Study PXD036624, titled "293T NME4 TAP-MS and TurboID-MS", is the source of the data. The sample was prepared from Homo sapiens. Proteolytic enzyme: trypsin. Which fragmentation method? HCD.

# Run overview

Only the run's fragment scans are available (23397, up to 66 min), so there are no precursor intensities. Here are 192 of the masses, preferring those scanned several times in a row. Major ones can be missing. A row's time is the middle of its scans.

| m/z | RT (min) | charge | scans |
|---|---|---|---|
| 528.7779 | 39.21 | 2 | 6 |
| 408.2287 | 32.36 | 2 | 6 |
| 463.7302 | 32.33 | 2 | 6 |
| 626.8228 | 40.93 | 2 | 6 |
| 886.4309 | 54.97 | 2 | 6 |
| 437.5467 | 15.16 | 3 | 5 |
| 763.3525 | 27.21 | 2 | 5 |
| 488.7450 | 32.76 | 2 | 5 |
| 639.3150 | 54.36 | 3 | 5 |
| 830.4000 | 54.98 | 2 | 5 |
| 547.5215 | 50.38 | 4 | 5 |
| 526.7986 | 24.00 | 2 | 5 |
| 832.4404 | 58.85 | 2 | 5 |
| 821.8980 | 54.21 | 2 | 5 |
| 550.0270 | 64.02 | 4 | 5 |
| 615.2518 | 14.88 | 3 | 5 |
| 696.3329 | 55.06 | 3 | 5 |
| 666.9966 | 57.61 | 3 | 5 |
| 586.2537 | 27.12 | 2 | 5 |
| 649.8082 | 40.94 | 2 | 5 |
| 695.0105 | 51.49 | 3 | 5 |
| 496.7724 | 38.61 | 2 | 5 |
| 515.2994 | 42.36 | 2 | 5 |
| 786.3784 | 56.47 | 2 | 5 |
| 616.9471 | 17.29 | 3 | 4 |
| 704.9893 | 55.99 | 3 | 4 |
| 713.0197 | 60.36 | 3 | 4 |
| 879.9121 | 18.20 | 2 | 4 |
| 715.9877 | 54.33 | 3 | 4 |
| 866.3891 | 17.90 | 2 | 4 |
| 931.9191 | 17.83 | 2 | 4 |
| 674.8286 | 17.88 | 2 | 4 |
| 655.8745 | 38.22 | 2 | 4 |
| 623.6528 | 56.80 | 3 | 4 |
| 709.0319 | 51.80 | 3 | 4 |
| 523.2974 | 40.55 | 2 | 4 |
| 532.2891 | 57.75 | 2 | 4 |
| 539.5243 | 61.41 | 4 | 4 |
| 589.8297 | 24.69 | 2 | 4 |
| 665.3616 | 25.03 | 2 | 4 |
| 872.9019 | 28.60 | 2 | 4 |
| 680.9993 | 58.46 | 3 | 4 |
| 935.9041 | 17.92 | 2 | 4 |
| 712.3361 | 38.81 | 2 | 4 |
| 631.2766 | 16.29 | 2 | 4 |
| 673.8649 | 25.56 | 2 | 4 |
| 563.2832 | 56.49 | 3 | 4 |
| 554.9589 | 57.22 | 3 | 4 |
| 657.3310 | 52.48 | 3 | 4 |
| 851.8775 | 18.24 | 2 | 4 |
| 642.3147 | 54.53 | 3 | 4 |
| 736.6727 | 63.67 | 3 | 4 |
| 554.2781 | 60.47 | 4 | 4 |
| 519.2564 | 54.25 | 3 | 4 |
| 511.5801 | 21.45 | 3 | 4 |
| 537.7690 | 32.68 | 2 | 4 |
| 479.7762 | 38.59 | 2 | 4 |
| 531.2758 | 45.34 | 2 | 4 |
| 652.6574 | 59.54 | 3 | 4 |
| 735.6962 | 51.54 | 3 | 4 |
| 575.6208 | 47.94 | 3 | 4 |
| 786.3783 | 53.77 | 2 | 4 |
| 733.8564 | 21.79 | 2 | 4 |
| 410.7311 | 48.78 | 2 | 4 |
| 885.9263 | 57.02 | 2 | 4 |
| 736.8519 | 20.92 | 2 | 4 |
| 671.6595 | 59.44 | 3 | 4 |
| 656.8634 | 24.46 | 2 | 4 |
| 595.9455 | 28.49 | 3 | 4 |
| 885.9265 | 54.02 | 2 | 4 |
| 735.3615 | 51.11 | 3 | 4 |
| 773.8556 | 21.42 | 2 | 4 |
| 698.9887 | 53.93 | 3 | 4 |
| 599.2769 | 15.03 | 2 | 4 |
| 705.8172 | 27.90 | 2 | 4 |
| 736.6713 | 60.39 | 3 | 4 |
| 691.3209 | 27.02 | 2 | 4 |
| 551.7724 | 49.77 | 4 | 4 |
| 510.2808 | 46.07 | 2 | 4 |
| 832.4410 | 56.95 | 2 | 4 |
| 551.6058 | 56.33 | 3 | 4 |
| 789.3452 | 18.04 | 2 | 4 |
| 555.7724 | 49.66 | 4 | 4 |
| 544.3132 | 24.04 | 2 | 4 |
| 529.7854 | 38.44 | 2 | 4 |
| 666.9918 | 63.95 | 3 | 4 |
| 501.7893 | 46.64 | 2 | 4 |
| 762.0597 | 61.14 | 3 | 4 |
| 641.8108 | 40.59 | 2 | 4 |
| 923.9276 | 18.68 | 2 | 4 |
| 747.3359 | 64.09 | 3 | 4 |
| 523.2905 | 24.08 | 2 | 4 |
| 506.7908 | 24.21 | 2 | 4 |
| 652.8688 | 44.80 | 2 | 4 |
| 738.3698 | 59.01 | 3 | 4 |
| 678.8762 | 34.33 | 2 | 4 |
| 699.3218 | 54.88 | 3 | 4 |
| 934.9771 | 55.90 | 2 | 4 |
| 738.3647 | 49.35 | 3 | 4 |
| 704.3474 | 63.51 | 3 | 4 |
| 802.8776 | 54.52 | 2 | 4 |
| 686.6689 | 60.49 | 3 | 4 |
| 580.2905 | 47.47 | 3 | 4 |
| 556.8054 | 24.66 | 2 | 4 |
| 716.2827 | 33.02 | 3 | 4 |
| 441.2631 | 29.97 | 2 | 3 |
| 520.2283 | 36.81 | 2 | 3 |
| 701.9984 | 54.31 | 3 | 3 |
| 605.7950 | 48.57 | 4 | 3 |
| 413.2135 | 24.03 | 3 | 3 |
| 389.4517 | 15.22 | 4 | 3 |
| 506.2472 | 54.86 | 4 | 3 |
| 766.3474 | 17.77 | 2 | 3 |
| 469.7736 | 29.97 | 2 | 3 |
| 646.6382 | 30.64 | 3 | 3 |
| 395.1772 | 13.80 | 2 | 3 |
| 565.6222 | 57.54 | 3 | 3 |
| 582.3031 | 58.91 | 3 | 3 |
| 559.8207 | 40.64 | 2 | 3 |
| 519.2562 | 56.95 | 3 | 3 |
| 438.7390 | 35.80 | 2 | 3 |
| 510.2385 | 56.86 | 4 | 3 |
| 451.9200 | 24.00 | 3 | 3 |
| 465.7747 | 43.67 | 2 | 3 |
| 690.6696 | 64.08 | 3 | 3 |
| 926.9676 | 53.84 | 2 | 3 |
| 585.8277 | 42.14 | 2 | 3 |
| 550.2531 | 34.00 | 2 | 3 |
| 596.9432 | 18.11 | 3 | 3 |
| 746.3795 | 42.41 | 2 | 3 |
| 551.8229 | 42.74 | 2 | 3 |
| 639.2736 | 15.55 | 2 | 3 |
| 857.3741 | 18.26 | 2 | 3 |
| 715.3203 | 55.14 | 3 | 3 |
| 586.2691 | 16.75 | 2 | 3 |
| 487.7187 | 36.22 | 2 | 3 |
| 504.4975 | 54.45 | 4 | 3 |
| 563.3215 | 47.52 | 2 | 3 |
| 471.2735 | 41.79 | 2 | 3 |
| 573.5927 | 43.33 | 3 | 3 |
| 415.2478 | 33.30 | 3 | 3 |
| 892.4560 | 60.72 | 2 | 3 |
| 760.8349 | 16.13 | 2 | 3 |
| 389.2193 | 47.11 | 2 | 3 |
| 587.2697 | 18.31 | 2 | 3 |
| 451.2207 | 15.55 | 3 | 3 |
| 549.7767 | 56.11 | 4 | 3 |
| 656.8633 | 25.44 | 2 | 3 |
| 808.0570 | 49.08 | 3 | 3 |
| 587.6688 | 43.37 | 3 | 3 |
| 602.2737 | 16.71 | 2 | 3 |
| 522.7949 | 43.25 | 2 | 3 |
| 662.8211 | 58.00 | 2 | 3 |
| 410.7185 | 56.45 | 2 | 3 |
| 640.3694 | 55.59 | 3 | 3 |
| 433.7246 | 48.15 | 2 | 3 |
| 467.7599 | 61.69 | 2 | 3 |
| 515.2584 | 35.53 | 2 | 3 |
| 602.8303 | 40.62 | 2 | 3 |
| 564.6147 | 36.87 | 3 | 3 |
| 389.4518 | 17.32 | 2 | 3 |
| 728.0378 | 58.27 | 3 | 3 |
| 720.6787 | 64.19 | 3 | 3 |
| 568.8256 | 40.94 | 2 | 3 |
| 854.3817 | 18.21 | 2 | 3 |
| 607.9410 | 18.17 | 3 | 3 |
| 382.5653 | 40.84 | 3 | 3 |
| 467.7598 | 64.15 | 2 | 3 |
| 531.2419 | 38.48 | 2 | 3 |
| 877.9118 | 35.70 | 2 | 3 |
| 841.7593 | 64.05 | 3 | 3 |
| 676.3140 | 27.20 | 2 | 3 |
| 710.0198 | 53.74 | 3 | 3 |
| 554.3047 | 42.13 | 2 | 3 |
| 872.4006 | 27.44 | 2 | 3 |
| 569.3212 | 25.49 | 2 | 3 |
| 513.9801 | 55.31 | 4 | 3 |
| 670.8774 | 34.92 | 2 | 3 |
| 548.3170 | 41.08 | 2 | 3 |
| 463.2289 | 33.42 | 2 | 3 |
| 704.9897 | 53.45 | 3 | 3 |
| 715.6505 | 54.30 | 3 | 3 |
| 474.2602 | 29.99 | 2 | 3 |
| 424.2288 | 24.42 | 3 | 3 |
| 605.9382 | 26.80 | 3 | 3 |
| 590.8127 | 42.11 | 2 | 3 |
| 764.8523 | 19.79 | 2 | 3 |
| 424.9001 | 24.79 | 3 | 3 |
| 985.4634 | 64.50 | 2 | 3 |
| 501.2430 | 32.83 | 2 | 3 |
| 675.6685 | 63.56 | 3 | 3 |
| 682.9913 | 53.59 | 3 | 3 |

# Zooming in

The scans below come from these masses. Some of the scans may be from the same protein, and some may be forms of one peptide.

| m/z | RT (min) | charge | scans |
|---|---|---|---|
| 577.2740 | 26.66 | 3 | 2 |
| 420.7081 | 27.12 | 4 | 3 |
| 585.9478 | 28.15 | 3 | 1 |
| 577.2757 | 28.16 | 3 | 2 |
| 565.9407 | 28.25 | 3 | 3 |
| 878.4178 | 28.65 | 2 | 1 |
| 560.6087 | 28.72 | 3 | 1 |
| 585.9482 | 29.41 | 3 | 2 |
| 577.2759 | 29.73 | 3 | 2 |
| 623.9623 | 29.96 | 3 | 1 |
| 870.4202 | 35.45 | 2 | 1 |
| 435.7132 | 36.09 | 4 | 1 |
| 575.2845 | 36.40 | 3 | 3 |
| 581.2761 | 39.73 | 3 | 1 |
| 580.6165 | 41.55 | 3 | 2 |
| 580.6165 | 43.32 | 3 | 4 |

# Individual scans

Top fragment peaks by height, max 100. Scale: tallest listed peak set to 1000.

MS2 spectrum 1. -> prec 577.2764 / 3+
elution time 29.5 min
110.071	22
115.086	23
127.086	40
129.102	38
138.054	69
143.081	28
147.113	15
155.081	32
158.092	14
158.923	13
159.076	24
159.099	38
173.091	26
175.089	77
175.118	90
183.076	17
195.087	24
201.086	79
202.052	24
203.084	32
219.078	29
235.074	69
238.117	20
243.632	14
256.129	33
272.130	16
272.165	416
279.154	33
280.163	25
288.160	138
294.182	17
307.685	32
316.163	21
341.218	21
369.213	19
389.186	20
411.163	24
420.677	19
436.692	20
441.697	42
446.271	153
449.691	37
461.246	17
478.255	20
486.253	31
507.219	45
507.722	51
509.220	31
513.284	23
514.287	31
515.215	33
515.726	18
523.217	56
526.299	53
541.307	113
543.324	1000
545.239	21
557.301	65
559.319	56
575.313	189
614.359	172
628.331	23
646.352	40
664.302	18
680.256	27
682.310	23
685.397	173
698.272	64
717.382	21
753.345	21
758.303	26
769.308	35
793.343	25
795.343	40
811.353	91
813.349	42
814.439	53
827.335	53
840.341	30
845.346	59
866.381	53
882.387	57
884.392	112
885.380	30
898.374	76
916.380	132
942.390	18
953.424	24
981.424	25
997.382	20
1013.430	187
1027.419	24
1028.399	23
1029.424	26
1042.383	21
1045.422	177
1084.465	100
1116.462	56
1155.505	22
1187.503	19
Match: AM(+15.99)IGH(+15.99)TDSAEAAPGTIR
ID confidence: 70%
Ions assigned:
| m/z | ion |
|---|---|
| 543.32 | y5 |
| 272.17 | y5++ |
| 1045.42 | b10 |
| 685.40 | y7 |
| 614.36 | y6 |
| 446.27 | y4 |
| 916.38 | b9 |
| 175.12 | y1 |
| 201.09 | internal-AE |
| 898.37 | b9-H2O |
| 845.35 | b8 |
| 1116.46 | b11 |
| 523.22 | b10++ |
| 827.34 | b8-H2O |
| 526.30 | y5-NH3 |
| 814.44 | y8 |
| 449.69 | b9-H2O++ |
| 256.13 | internal-PGT |
| 155.08 | b2-CH4SO |
| 307.69 | y6++ |
| 219.08 | b2 |
| 143.08 | internal-AA |
| 173.09 | internal-AE-CO |
| 758.30 | b7 |
| 981.42 | b10-CH4SO |
| 1027.42 | b10-H2O |
| 159.08 | internal-SA |
| 115.09 | internal-AA-CO |
| 110.07 | Imm-H |
| 238.12 | internal-PGT-H2O |
| 389.19 | b4 |
| 369.21 | internal-PGTI |
| 1187.50 | b12 |
| 183.08 | internal-AE-H2O |
| 158.09 | y1-NH3 |

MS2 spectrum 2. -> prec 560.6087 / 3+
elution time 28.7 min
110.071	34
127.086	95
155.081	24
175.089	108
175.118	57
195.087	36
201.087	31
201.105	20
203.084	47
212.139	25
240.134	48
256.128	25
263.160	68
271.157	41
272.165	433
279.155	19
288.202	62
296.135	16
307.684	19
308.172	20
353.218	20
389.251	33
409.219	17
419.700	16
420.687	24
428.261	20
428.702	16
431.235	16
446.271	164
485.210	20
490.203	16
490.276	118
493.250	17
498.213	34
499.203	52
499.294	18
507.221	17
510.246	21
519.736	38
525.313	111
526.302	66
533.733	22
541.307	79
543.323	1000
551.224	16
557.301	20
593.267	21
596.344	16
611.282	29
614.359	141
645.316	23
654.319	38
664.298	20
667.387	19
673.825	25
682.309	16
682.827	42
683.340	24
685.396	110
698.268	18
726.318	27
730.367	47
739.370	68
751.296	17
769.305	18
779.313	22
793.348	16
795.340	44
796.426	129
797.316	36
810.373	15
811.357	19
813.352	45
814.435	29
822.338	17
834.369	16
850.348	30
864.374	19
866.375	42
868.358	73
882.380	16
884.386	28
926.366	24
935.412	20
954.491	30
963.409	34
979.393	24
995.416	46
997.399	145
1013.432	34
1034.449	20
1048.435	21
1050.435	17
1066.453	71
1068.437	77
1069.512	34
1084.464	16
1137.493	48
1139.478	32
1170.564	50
Match: AMIGHTDSAE(-18.01)AAPGTIR
ID confidence: 85%
Ions assigned:
| m/z | ion |
|---|---|
| 543.32 | y5 |
| 272.17 | y5++ |
| 446.27 | y4 |
| 614.36 | y6 |
| 796.43 | y8 |
| 525.31 | y5-H2O |
| 685.40 | y7 |
| 175.09 | a2 |
| 127.09 | internal-PG-CO |
| 1066.45 | b11 |
| 263.16 | y5-H2O++ |
| 739.37 | y15++ |
| 526.30 | y5-NH3 |
| 288.20 | y2 |
| 175.12 | y1 |
| 1170.56 | y12 |
| 1137.49 | b12 |
| 240.13 | internal-AAP |
| 730.37 | y15-H2O++ |
| 203.08 | b2 |
| 995.42 | b10 |
| 813.35 | b8 |
| 795.34 | b8-H2O |
| 866.38 | b9-H2O |
| 682.83 | y14++ |
| 654.32 | y13++ |
| 195.09 | internal-GH |
| 498.21 | b10++ |
| 1069.51 | y11 |
| 110.07 | Imm-H |
| 389.25 | y3 |
| 954.49 | y10 |
| 884.39 | b9 |
| 726.32 | b7 |
| 256.13 | internal-PGT |
| 673.83 | y14-H2O++ |
| 155.08 | internal-PG |
| 645.32 | y13-H2O++ |
| 533.73 | b11++ |
| 510.25 | b5 |
| 308.17 | internal-IGH |
| 428.26 | y4-H2O |
| 307.68 | y6++ |
| 667.39 | y7-H2O |
| 409.22 | internal-IGHT |
| 493.25 | y15+++ |
| 596.34 | y6-H2O |
| 296.14 | internal-GHT |

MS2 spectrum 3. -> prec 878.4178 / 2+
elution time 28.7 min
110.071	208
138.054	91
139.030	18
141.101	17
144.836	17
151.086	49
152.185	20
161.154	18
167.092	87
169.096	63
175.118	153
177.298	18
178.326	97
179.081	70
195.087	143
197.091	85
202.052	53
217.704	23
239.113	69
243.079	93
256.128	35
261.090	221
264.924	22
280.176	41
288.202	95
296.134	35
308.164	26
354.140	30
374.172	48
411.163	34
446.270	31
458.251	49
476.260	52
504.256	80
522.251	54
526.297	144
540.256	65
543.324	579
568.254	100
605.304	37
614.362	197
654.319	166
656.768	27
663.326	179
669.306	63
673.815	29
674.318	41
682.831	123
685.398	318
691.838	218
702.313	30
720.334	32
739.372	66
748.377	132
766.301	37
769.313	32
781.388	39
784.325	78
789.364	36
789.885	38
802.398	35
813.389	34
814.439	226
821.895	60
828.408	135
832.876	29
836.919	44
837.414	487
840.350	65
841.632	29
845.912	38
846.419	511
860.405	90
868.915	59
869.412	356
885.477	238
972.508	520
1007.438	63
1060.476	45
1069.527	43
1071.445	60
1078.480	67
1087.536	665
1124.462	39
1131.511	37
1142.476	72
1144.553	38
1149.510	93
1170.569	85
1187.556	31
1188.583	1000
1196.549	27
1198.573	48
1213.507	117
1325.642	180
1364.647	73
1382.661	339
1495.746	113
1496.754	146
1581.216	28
Compared with scan 2, this peptide measures about 76.02 Da heavier. The peaks in common include scan 2's y1, y2, y4, y5, y6 and y7. Moved by the same mass: scan 2's b10 to 1071.45, b11 to 1142.48, b12 to 1213.51.
Match: (+42.01)-AM(+15.99)IGHTDSAEAAPGTIR
ID confidence: 85%
Ions assigned:
| m/z | ion |
|---|---|
| 1188.58 | y12 |
| 1087.54 | y11 |
| 543.32 | y5 |
| 972.51 | y10 |
| 846.42 | precursor-CH4SO++ |
| 869.41 | precursor-H2O++ |
| 1382.66 | y14 |
| 685.40 | y7 |
| 885.48 | y9 |
| 814.44 | y8 |
| 261.09 | b2 |
| 691.84 | y14++ |
| 110.07 | Imm-H |
| 614.36 | y6 |
| 1325.64 | y13 |
| 663.33 | y13++ |
| 654.32 | y13-H2O++ |
| 175.12 | y1 |
| 1496.75 | y15 13C |
| 526.30 | y5-NH3 |
| 195.09 | internal-GH |
| 748.38 | y15++ |
| 682.83 | y14-H2O++ |
| 1213.51 | b12 |
| 1495.75 | y15 |
| 568.25 | b5 |
| 288.20 | y2 |
| 1149.51 | b12-CH4SO |
| 243.08 | b2-H2O |
| 167.09 | internal-GH-CO |
| 197.09 | b2-CH4SO |
| 1170.57 | y12-H2O |
| 504.26 | b5-CH4SO |
| 784.33 | b7 |
| 1364.65 | y14-H2O |
| 1142.48 | b11 |
| 239.11 | internal-HT |
| 1078.48 | b11-CH4SO |
| 739.37 | y15-H2O++ |
| 540.26 | a5 |
| 669.31 | b6 |
| 1007.44 | b10-CH4SO |
| 169.10 | internal-AP |
| 821.90 | y16++ |
| 1071.45 | b10 |
| 374.17 | b3 |
| 1069.53 | y11-H2O |
| 1124.46 | b11-H2O |
| 605.30 | b6-CH4SO |
| 296.13 | internal-GHT |
| 256.13 | internal-PGT |
| 411.16 | internal-GHTD |
| 813.39 | y16-NH3++ |
| 720.33 | b7-CH4SO |
| 446.27 | y4 |
| 354.14 | internal-HTD |
| 141.10 | internal-AP-CO |

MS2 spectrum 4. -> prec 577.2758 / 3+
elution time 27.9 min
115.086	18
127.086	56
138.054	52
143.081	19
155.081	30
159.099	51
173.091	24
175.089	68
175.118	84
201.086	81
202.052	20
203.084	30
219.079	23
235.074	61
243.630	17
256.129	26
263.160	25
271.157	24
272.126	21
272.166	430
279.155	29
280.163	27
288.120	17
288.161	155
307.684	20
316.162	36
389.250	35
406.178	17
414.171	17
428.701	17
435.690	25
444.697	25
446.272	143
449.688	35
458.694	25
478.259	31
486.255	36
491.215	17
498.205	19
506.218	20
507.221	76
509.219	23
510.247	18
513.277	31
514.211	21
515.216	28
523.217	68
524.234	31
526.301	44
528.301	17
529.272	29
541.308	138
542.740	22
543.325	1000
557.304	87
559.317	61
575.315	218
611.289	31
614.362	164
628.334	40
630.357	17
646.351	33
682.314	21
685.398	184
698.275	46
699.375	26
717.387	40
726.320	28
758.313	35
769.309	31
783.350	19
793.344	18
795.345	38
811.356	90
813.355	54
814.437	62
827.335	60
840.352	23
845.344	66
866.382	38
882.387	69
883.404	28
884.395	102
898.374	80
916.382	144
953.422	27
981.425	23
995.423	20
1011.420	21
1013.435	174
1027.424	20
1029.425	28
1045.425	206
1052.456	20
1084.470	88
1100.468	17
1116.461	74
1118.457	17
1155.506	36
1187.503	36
Match: unidentified

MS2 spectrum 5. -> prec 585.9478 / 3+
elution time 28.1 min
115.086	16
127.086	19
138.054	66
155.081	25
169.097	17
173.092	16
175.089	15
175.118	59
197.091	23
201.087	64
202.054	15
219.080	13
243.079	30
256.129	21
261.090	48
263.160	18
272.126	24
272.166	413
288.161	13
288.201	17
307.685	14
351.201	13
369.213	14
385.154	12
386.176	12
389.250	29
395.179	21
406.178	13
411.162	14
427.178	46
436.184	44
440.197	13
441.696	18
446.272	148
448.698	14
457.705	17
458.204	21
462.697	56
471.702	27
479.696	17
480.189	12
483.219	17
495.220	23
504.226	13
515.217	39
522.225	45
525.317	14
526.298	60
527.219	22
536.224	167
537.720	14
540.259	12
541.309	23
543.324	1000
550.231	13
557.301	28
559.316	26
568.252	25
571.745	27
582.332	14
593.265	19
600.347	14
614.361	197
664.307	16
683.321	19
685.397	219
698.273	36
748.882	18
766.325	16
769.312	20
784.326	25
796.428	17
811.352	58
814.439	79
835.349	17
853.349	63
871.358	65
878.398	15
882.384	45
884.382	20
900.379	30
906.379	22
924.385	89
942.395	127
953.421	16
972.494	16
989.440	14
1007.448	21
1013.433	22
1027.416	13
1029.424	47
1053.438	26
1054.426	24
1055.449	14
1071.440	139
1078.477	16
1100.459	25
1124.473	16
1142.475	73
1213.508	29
The same neutral mass as scan 3, at another charge. Shared peaks include that scan's b12, y1, y2, y4, y5, y6, y7 and y8.
Match: (+42.01)-AM(+15.99)IGHTDSAEAAPGTIR
ID confidence: 85%
Ions assigned:
| m/z | ion |
|---|---|
| 543.32 | y5 |
| 272.17 | y5++ |
| 685.40 | y7 |
| 614.36 | y6 |
| 536.22 | b10++ |
| 446.27 | y4 |
| 1071.44 | b10 |
| 942.40 | b9 |
| 924.39 | b9-H2O |
| 814.44 | y8 |
| 1142.48 | b11 |
| 871.36 | b8 |
| 201.09 | internal-AE |
| 853.35 | b8-H2O |
| 526.30 | y5-NH3 |
| 175.12 | y1 |
| 462.70 | b9-H2O++ |
| 261.09 | b2 |
| 427.18 | b8-H2O++ |
| 436.18 | b8++ |
| 243.08 | b2-H2O |
| 389.25 | y3 |
| 1213.51 | b12 |
| 471.70 | b9++ |
| 571.75 | b11++ |
| 155.08 | internal-PG |
| 568.25 | b5 |
| 784.33 | b7 |
| 197.09 | b2-CH4SO |
| 527.22 | b10-H2O++ |
| 256.13 | internal-PGT |
| 127.09 | internal-PG-CO |
| 683.32 | y14-NH3++ |
| 263.16 | y5-H2O++ |
| 796.43 | y8-H2O |
| 288.20 | y2 |
| 169.10 | internal-AP |
| 173.09 | internal-AE-CO |
| 1078.48 | b11-CH4SO |
| 1124.47 | b11-H2O |
| 878.40 | b9-CH4SO |
| 411.16 | internal-GHTD |
| 525.32 | y5-H2O |
| 369.21 | internal-PGTI |
| 307.69 | y6++ |
| 540.26 | a5 |

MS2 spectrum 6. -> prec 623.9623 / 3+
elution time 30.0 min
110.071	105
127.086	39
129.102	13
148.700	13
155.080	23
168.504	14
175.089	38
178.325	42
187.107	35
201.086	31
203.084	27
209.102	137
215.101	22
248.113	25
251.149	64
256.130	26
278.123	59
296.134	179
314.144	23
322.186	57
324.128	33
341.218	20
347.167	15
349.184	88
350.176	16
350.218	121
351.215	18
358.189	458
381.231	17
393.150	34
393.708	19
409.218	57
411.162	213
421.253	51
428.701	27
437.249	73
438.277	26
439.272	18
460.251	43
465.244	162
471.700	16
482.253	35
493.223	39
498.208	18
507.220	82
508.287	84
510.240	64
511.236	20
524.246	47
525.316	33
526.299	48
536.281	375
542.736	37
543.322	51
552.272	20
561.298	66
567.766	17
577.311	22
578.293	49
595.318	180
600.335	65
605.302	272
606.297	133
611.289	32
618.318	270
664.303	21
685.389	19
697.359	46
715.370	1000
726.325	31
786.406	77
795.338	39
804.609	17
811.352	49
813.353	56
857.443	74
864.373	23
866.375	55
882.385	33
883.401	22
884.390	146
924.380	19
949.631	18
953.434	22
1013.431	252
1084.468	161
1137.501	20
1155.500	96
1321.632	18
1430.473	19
Against scan 2, this peptide measures about 190.06 Da heavier. Recurring here: that scan's b2, b7, b8 and b9.
Match: AMIGHTDSAEAAPGTIRGD
ID confidence: 99%
Ions assigned:
| m/z | ion |
|---|---|
| 715.37 | y7 |
| 358.19 | y7++ |
| 618.32 | y6 |
| 1013.43 | b10 |
| 411.16 | internal-GHTD |
| 296.13 | internal-GHT |
| 1084.47 | b11 |
| 884.39 | b9 |
| 110.07 | Imm-H |
| 1155.50 | b12 |
| 349.18 | y7-H2O++ |
| 507.22 | b10++ |
| 786.41 | y8 |
| 857.44 | y9 |
| 561.30 | y5 |
| 278.12 | internal-GHT-H2O |
| 409.22 | internal-IGHT |
| 813.35 | b8 |
| 866.38 | b9-H2O |
| 697.36 | y7-H2O |
| 460.25 | y4 |
| 795.34 | b8-H2O |
| 127.09 | internal-PG-CO |
| 175.09 | a2 |
| 542.74 | b11++ |
| 525.32 | internal-PGTIR |
| 611.29 | b6 |
| 201.09 | internal-AE |
| 726.33 | b7 |
| 203.08 | b2 |
| 256.13 | internal-PGT |
| 155.08 | internal-PG |
| 1137.50 | b12-H2O |
| 393.71 | y8++ |
| 498.21 | b10-H2O++ |
| 347.17 | y3 |

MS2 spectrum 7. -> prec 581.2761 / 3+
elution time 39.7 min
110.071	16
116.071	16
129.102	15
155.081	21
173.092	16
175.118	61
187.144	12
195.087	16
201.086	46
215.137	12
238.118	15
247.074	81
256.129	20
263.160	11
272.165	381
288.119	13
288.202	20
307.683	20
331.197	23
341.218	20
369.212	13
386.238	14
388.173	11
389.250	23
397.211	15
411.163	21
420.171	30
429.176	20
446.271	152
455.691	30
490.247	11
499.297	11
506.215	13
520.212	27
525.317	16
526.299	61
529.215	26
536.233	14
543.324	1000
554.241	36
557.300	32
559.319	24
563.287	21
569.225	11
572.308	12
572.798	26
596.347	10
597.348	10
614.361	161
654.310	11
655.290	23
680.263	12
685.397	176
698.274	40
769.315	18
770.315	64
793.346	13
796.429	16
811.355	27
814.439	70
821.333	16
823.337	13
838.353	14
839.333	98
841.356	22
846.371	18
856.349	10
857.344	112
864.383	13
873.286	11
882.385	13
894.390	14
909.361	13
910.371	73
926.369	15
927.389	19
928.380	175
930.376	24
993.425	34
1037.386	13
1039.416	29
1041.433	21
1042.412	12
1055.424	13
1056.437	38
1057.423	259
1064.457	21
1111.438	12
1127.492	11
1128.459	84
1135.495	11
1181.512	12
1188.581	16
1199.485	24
Relative to scan 3, the neutral mass is about 14.01 Da lighter. The peaks in common include scan 3's y1, y2, y4, y5, y6, y7, y8 and y12. Shifted by that mass: that scan's b2 to 247.07, b5 to 554.24, b6 to 655.29, b7 to 770.32, b10 to 1057.42.
Match: (+27.99)-AM(+15.99)IGHTDSAEAAPGTIR
ID confidence: 90%
Ions assigned:
| m/z | ion |
|---|---|
| 543.32 | y5 |
| 272.17 | y5++ |
| 1057.42 | b10 |
| 685.40 | y7 |
| 928.38 | b9 |
| 614.36 | y6 |
| 446.27 | y4 |
| 857.34 | b8 |
| 839.33 | b8-H2O |
| 1128.46 | b11 |
| 247.07 | b2 |
| 910.37 | b9-H2O |
| 814.44 | y8 |
| 770.32 | b7 |
| 175.12 | y1 |
| 526.30 | y5-NH3 |
| 201.09 | internal-AE |
| 554.24 | b5 |
| 993.43 | b10-CH4SO |
| 420.17 | b8-H2O++ |
| 455.69 | b9-H2O++ |
| 1039.42 | b10-H2O |
| 520.21 | b10-H2O++ |
| 529.22 | b10++ |
| 655.29 | b6 |
| 389.25 | y3 |
| 1064.46 | b11-CH4SO |
| 155.08 | internal-PG |
| 411.16 | internal-GHTD |
| 256.13 | internal-PGT |
| 307.68 | y6++ |
| 429.18 | b8++ |
| 288.20 | y2 |
| 110.07 | Imm-H |
| 796.43 | y8-H2O |
| 173.09 | internal-AE-CO |
| 195.09 | internal-GH |
| 525.32 | y5-H2O |
| 1188.58 | y12 |
| 238.12 | internal-PGT-H2O |
| 536.23 | b5-H2O |
| 288.12 | internal-SAE |
| 864.38 | b9-CH4SO |
| 369.21 | internal-PGTI |
| 793.35 | b8-CH4SO |
| 215.14 | internal-TI |
| 187.14 | internal-TI-CO |
| 1135.50 | b12-CH4SO |
| 263.16 | y5-H2O++ |
| 596.35 | y6-H2O |

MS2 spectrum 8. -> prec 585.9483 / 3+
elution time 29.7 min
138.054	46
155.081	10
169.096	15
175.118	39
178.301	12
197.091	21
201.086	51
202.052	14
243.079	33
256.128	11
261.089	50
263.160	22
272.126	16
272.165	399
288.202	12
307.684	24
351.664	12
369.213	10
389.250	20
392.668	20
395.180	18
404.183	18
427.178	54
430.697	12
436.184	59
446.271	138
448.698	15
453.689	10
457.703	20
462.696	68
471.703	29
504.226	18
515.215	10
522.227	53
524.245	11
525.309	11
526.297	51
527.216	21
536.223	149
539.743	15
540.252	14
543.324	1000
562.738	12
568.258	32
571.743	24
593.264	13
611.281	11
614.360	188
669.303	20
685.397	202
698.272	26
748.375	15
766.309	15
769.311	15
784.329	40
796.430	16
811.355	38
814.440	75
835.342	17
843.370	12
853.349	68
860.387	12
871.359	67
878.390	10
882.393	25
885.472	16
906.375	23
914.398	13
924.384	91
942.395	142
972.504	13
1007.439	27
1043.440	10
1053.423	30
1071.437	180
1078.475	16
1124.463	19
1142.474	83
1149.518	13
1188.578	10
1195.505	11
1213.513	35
The same precursor as scan 5, but 2 min later. The peaks in common include scan 5's y3, y4, y5, y5++, y6, y6++, y7 and y8.
Match: (+42.01)-AM(+15.99)IGHTDSAEAAPGTIR
ID confidence: 85%
Ions assigned:
| m/z | ion |
|---|---|
| 543.32 | y5 |
| 272.17 | y5++ |
| 685.40 | y7 |
| 614.36 | y6 |
| 1071.44 | b10 |
| 536.22 | b10++ |
| 942.40 | b9 |
| 446.27 | y4 |
| 924.38 | b9-H2O |
| 1142.47 | b11 |
| 814.44 | y8 |
| 462.70 | b9-H2O++ |
| 853.35 | b8-H2O |
| 871.36 | b8 |
| 436.18 | b8++ |
| 427.18 | b8-H2O++ |
| 201.09 | internal-AE |
| 526.30 | y5-NH3 |
| 261.09 | b2 |
| 784.33 | b7 |
| 175.12 | y1 |
| 1213.51 | b12 |
| 243.08 | b2-H2O |
| 568.26 | b5 |
| 1053.42 | b10-H2O |
| 471.70 | b9++ |
| 1007.44 | b10-CH4SO |
| 307.68 | y6++ |
| 571.74 | b11++ |
| 263.16 | y5-H2O++ |
| 197.09 | b2-CH4SO |
| 527.22 | b10-H2O++ |
| 389.25 | y3 |
| 392.67 | b7++ |
| 669.30 | b6 |
| 1124.46 | b11-H2O |
| 1078.48 | b11-CH4SO |
| 796.43 | y8-H2O |
| 885.47 | y9 |
| 272.13 | internal-AEA |
| 748.38 | y15++ |
| 169.10 | internal-AP |
| 914.40 | a9 |
| 972.50 | y10 |
| 1149.52 | b12-CH4SO |
| 288.20 | y2 |
| 843.37 | a8 |
| 562.74 | b11-H2O++ |
| 1195.51 | b12-H2O |
| 525.31 | y5-H2O |
| 256.13 | internal-PGT |
| 1188.58 | y12 |
| 369.21 | internal-PGTI |
| 1043.44 | a10 |
| 155.08 | internal-PG |

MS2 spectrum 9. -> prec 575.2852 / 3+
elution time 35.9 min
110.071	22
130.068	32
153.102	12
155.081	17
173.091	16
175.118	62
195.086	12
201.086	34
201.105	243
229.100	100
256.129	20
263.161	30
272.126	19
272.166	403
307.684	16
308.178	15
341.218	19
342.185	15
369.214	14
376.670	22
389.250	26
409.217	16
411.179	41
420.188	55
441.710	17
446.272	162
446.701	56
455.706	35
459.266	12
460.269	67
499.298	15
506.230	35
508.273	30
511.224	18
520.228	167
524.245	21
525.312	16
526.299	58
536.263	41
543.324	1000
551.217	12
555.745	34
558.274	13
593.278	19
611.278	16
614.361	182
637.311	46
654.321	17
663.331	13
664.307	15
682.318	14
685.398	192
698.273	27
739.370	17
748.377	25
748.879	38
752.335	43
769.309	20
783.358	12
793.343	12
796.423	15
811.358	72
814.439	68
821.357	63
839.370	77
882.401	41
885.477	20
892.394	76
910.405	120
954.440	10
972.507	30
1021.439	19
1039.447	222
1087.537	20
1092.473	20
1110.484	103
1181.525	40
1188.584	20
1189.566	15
Compared with scan 2, this peptide measures about 44.03 Da heavier. Recurring here: that scan's y1, y3, y4, y5, y5++, y6, y6++ and y7. Shifted by that mass, divided by the ion's charge: scan 2's b10 to 1039.45, b10++ to 520.23, b11 to 1110.48, b11++ to 555.75, b12 to 1181.53.
Match: (+26.02)-AMIGHTDSAEAAPGTIR
ID confidence: 85%
Ions assigned:
| m/z | ion |
|---|---|
| 543.32 | y5 |
| 272.17 | y5++ |
| 201.11 | a2 |
| 1039.45 | b10 |
| 685.40 | y7 |
| 614.36 | y6 |
| 520.23 | b10++ |
| 446.27 | y4 |
| 910.41 | b9 |
| 1110.48 | b11 |
| 229.10 | b2 |
| 839.37 | b8 |
| 892.39 | b9-H2O |
| 814.44 | y8 |
| 821.36 | b8-H2O |
| 175.12 | y1 |
| 526.30 | y5-NH3 |
| 446.70 | b9-H2O++ |
| 420.19 | b8++ |
| 637.31 | b6 |
| 752.34 | b7 |
| 411.18 | b8-H2O++ |
| 536.26 | b5 |
| 1181.53 | b12 |
| 748.88 | y15++ 13C |
| 455.71 | b9++ |
| 201.09 | internal-AE |
| 555.75 | b11++ |
| 263.16 | y5-H2O++ |
| 972.51 | y10 |
| 389.25 | y3 |
| 748.38 | y15++ |
| 110.07 | Imm-H |
| 376.67 | b7++ |
| 1087.54 | y11 |
| 1188.58 | y12 |
| 256.13 | internal-PGT |
| 885.48 | y9 |
| 1092.47 | b11-H2O |
| 272.13 | internal-AEA |
| 1021.44 | b10-H2O |
| 511.22 | b10-H2O++ |
| 654.32 | y13-H2O++ |
| 739.37 | y15-H2O++ |
| 155.08 | internal-PG |
| 307.68 | y6++ |
| 409.22 | internal-IGHT |
| 173.09 | internal-AE-CO |
| 525.31 | y5-H2O |
| 796.42 | y8-H2O |
| 342.19 | b3 |
| 369.21 | internal-PGTI |
| 195.09 | internal-GH |

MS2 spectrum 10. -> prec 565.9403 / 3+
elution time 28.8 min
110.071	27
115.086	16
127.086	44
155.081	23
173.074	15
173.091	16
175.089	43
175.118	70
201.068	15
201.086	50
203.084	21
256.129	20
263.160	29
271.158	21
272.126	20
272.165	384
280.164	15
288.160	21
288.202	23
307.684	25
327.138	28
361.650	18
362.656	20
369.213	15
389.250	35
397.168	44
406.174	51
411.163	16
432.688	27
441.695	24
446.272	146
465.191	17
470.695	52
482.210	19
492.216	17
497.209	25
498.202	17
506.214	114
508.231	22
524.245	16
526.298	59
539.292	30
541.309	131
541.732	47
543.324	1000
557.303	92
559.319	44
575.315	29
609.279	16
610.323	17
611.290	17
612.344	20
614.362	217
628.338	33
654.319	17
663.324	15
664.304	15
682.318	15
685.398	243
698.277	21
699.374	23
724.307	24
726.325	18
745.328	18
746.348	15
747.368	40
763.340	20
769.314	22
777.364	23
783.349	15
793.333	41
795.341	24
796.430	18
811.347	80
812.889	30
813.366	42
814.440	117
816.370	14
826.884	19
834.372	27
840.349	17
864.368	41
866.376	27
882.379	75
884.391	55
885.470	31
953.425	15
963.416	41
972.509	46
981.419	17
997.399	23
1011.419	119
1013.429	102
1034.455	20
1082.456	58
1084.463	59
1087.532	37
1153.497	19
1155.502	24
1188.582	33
Match: unknown

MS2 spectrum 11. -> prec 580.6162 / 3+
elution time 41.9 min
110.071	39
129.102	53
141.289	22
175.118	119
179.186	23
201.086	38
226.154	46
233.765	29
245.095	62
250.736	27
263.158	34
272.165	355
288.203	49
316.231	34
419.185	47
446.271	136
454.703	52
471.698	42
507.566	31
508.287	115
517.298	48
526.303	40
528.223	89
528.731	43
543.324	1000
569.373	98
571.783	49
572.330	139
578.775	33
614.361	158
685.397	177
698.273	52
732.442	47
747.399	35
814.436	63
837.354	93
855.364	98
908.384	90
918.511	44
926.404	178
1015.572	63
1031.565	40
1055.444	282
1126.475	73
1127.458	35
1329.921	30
Compared with scan 3, this peptide measures about 15.99 Da lighter. The peaks in common include that scan's y1, y2, y4, y5, y6, y7 and y8. Moved by the same mass: that scan's b2 to 245.10, b10 to 1055.44, b11 to 1126.48.
Match: (+42.01)-AMIGHTDSAEAAPGTIR
ID confidence: 85%
Ions assigned:
| m/z | ion |
|---|---|
| 543.32 | y5 |
| 272.17 | y5++ |
| 1055.44 | b10 |
| 926.40 | b9 |
| 685.40 | y7 |
| 614.36 | y6 |
| 446.27 | y4 |
| 175.12 | y1 |
| 855.36 | b8 |
| 837.35 | b8-H2O |
| 908.38 | b9-H2O |
| 528.22 | b10++ |
| 1126.48 | b11 |
| 814.44 | y8 |
| 245.10 | b2 |
| 454.70 | b9-H2O++ |
| 288.20 | y2 |
| 526.30 | y5-NH3 |
| 110.07 | Imm-H |
| 201.09 | internal-AE |
| 263.16 | y5-H2O++ |

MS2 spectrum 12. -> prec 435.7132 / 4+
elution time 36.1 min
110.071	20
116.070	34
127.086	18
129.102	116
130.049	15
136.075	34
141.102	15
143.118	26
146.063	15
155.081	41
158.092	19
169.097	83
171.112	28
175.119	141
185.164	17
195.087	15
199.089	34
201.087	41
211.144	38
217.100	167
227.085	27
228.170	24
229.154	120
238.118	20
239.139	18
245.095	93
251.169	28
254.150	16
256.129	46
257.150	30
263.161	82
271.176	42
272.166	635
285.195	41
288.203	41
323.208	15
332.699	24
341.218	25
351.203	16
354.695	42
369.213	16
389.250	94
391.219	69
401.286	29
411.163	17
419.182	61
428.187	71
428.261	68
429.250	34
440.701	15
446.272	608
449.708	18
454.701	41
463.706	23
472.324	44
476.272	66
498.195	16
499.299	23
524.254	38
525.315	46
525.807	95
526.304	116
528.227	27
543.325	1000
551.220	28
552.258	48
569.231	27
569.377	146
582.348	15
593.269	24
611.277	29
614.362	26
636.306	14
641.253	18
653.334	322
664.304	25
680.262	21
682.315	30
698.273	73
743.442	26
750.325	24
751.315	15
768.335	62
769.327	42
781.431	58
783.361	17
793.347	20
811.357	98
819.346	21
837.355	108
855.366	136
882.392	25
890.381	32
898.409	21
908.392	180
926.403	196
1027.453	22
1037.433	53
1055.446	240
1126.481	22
The same neutral mass as scan 11, in a different charge state, but 6 min earlier. The peaks in common include scan 11's b10++, b11, y1, y2, y4, y5, y5++ and y6.
Match: (+42.01)-AMIGHTDSAEAAPGTIR
ID confidence: 85%
Ions assigned:
| m/z | ion |
|---|---|
| 543.33 | y5 |
| 272.17 | y5++ |
| 446.27 | y4 |
| 1055.45 | b10 |
| 926.40 | b9 |
| 908.39 | b9-H2O |
| 217.10 | a2 |
| 175.12 | y1 |
| 855.37 | b8 |
| 837.36 | b8-H2O |
| 389.25 | y3 |
| 245.10 | b2 |
| 169.10 | internal-AP |
| 263.16 | y5-H2O++ |
| 428.19 | b8++ |
| 428.26 | y4-H2O |
| 768.34 | b7 |
| 419.18 | b8-H2O++ |
| 1037.43 | b10-H2O |
| 552.26 | b5 |
| 525.32 | y5-H2O |
| 256.13 | internal-PGT |
| 271.18 | y2-NH3 |
| 155.08 | internal-PG |
| 288.20 | y2 |
| 454.70 | b9-H2O++ |
| 201.09 | internal-AE |
| 171.11 | internal-IG |
| 528.23 | b10++ |
| 227.09 | b2-H2O |
| 614.36 | y6 |
| 143.12 | internal-IG-CO |
| 750.33 | b7-H2O |
| 463.71 | b9++ |
| 1027.45 | a10 |
| 1126.48 | b11 |
| 898.41 | a9 |
| 110.07 | Imm-H |
| 238.12 | internal-PGT-H2O |
| 158.09 | y1-NH3 |
| 127.09 | internal-PG-CO |
| 411.16 | internal-GHTD |
| 783.36 | b16++ |
| 369.21 | internal-PGTI |
| 195.09 | internal-GH |
| 141.10 | internal-AP-CO |

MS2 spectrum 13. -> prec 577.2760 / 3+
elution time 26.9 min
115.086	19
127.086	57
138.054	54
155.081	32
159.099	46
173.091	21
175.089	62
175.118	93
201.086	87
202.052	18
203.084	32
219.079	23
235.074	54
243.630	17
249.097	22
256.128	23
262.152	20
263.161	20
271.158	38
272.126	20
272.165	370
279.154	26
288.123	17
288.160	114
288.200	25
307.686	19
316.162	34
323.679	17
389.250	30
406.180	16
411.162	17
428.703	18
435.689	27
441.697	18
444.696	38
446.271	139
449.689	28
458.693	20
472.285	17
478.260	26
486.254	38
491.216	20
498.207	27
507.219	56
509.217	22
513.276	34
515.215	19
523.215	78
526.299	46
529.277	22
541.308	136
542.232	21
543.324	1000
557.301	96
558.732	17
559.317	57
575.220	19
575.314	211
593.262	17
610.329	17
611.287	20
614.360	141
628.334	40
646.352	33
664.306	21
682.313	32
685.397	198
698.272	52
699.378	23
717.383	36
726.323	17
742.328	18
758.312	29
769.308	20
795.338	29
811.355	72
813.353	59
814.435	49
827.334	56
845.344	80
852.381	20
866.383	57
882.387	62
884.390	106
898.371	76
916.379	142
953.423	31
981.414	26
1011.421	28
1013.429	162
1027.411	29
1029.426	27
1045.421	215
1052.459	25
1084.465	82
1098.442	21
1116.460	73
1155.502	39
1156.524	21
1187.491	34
Relative to scan 7, this peptide measures about 12.00 Da lighter. Recurring here: that scan's y3, y4, y5, y5++, y6, y6++, y7 and y8. Moved by the same mass: scan 7's b5 to 542.23, b7 to 758.31, b8 to 845.34, b9 to 916.38, b10 to 1045.42.
Match: AM(+15.99)IGH(+15.99)TDSAEAAPGTIR
ID confidence: 70%
Ions assigned:
| m/z | ion |
|---|---|
| 543.32 | y5 |
| 272.17 | y5++ |
| 1045.42 | b10 |
| 685.40 | y7 |
| 916.38 | b9 |
| 614.36 | y6 |
| 446.27 | y4 |
| 175.12 | y1 |
| 201.09 | internal-AE |
| 845.34 | b8 |
| 523.22 | b10++ |
| 898.37 | b9-H2O |
| 1116.46 | b11 |
| 827.33 | b8-H2O |
| 814.44 | y8 |
| 526.30 | y5-NH3 |
| 1187.49 | b12 |
| 155.08 | b2-CH4SO |
| 389.25 | y3 |
| 1027.41 | b10-H2O |
| 758.31 | b7 |
| 449.69 | b9-H2O++ |
| 288.20 | y2 |
| 1052.46 | b11-CH4SO |
| 219.08 | b2 |
| 256.13 | internal-PGT |
| 173.09 | internal-AE-CO |
| 1098.44 | b11-H2O |
| 542.23 | b5 |
| 852.38 | b9-CH4SO |
| 263.16 | y5-H2O++ |
| 458.69 | b9++ |
| 307.69 | y6++ |
| 558.73 | b11++ |

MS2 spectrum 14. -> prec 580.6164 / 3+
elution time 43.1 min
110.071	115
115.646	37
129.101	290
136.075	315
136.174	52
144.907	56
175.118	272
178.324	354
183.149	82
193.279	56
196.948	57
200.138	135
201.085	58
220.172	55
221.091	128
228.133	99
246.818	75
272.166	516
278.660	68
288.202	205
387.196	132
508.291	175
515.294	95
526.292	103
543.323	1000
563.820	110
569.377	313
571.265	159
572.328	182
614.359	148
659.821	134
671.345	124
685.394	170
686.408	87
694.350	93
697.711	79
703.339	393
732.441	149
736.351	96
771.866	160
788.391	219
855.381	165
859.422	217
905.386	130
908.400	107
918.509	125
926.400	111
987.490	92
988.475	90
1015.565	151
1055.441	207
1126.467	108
Match: (+42.01)-AMIGHTDSAEAAPGTIR
ID confidence: 35%
Ions assigned:
| m/z | ion |
|---|---|
| 543.32 | y5 |
| 272.17 | y5++ |
| 175.12 | y1 |
| 1055.44 | b10 |
| 288.20 | y2 |
| 685.39 | y7 |
| 614.36 | y6 |
| 110.07 | Imm-H |
| 926.40 | b9 |
| 526.29 | y5-NH3 |

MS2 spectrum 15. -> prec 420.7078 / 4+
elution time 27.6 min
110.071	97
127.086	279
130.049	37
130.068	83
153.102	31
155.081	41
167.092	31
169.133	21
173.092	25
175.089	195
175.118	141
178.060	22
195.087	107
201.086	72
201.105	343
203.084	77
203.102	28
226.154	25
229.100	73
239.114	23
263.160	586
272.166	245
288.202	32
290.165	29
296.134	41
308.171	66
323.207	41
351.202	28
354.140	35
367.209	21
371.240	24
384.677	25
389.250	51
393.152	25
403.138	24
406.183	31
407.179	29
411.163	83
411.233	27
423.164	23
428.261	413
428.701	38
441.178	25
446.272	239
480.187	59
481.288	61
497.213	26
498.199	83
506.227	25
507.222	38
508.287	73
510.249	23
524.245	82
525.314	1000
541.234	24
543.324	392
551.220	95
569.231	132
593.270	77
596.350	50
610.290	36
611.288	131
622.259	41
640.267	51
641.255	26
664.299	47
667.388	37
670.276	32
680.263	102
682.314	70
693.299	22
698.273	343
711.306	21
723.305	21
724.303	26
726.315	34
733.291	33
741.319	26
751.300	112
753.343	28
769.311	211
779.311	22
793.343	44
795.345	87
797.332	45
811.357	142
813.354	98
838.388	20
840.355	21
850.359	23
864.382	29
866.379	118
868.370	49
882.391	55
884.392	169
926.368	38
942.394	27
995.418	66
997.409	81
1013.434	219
Match: no reliable match

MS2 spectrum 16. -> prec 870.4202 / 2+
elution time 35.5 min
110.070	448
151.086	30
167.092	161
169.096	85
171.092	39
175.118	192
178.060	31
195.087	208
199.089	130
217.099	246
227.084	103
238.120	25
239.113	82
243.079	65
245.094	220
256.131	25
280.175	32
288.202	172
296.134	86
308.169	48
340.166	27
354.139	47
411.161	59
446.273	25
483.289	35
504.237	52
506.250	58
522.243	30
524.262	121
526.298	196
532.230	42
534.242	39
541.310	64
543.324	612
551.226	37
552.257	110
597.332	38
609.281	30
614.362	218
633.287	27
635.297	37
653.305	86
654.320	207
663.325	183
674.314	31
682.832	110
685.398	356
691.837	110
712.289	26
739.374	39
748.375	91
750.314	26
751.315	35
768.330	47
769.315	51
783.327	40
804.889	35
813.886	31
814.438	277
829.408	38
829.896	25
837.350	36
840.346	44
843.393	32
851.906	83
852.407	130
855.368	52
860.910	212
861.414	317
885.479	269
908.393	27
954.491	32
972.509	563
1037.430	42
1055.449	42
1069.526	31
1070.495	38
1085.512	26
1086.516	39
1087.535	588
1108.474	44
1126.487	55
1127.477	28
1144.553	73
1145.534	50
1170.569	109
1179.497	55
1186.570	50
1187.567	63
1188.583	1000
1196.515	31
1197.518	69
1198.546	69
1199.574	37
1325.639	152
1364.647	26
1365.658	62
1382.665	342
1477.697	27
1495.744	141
Same neutral mass as scan 11, in a different charge state, but 6 min earlier. The peaks in common include scan 11's b11, y1, y2, y4, y5, y6, y7 and y8.
Match: (+42.01)-AMIGHTDSAEAAPGTIR
ID confidence: 80%
Ions assigned:
| m/z | ion |
|---|---|
| 1188.58 | y12 |
| 543.32 | y5 |
| 1087.54 | y11 |
| 972.51 | y10 |
| 110.07 | Imm-H |
| 685.40 | y7 |
| 1382.67 | y14 |
| 861.41 | precursor-H2O++ |
| 814.44 | y8 |
| 885.48 | y9 |
| 217.10 | a2 |
| 245.09 | b2 |
| 614.36 | y6 |
| 195.09 | internal-GH |
| 654.32 | y13-H2O++ |
| 526.30 | y5-NH3 |
| 175.12 | y1 |
| 663.33 | y13++ |
| 288.20 | y2 |
| 167.09 | internal-GH-CO |
| 1325.64 | y13 |
| 1495.74 | y15 |
| 524.26 | a5 |
| 552.26 | b5 |
| 682.83 | y14-H2O++ |
| 691.84 | y14++ |
| 1170.57 | y12-H2O |
| 227.08 | b2-H2O |
| 748.38 | y15++ |
| 296.13 | internal-GHT |
| 653.31 | b6 |
| 169.10 | internal-AP |
| 239.11 | internal-HT |
| 1197.52 | b12 |
| 411.16 | internal-GHTD |
| 1179.50 | b12-H2O |
| 1126.49 | b11 |
| 855.37 | b8 |
| 308.17 | internal-IGH |
| 354.14 | internal-HTD |
| 768.33 | b7 |
| 1108.47 | b11-H2O |
| 1055.45 | b10 |
| 1037.43 | b10-H2O |
| 534.24 | b5-H2O |
| 739.37 | y15-H2O++ |
| 597.33 | y6-NH3 |
| 1070.50 | y11-NH3 |
| 635.30 | b6-H2O |
| 837.35 | b8-H2O |
| 804.89 | y16-H2O++ |
| 954.49 | y10-H2O |
| 813.89 | y16++ |
| 1069.53 | y11-H2O |
| 340.17 | b3-H2O |
| 908.39 | b9-H2O |
| 750.31 | b7-H2O |
| 1364.65 | y14-H2O |
| 238.12 | internal-PGT-H2O |
| 446.27 | y4 |
| 256.13 | internal-PGT |

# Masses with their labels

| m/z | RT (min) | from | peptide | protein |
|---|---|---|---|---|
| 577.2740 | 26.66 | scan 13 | AM(+15.99)IGH(+15.99)TDSAEAAPGTIR (uncertain) | NME4, if the peptide is right |
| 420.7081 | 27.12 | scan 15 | unknown | - |
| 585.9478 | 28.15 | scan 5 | (+42.01)-AM(+15.99)IGHTDSAEAAPGTIR | NME4 |
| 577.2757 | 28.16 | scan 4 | unknown | - |
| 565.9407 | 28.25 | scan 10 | unknown | - |
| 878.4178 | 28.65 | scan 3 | (+42.01)-AM(+15.99)IGHTDSAEAAPGTIR | NME4 |
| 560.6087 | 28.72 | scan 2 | AMIGHTDSAE(-18.01)AAPGTIR | NME4 |
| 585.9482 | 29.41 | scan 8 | (+42.01)-AM(+15.99)IGHTDSAEAAPGTIR | NME4 |
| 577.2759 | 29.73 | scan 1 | AM(+15.99)IGH(+15.99)TDSAEAAPGTIR (uncertain) | NME4, if the peptide is right |
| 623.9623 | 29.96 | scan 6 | AMIGHTDSAEAAPGTIRGD | NME4 |
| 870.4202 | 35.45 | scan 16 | (+42.01)-AMIGHTDSAEAAPGTIR (uncertain) | NME4, if the peptide is right |
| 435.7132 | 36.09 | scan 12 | (+42.01)-AMIGHTDSAEAAPGTIR | NME4 |
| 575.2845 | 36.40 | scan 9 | (+26.02)-AMIGHTDSAEAAPGTIR | NME4 |
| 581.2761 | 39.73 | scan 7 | (+27.99)-AM(+15.99)IGHTDSAEAAPGTIR | NME4 |
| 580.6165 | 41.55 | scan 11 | (+42.01)-AMIGHTDSAEAAPGTIR | NME4 |
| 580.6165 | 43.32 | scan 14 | (+42.01)-AMIGHTDSAEAAPGTIR (only a guess) | NME4, if the peptide is right |

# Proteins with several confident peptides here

- Scans 2, 3, 5, 6, 7, 8, 9, 11 and 12: 2 peptides of Nucleoside diphosphate kinase, mitochondrial (NME4, O00746). These scans cover residues 122-140 of its 187 residues. Scans 1, 13, 14 and 16 may belong here too.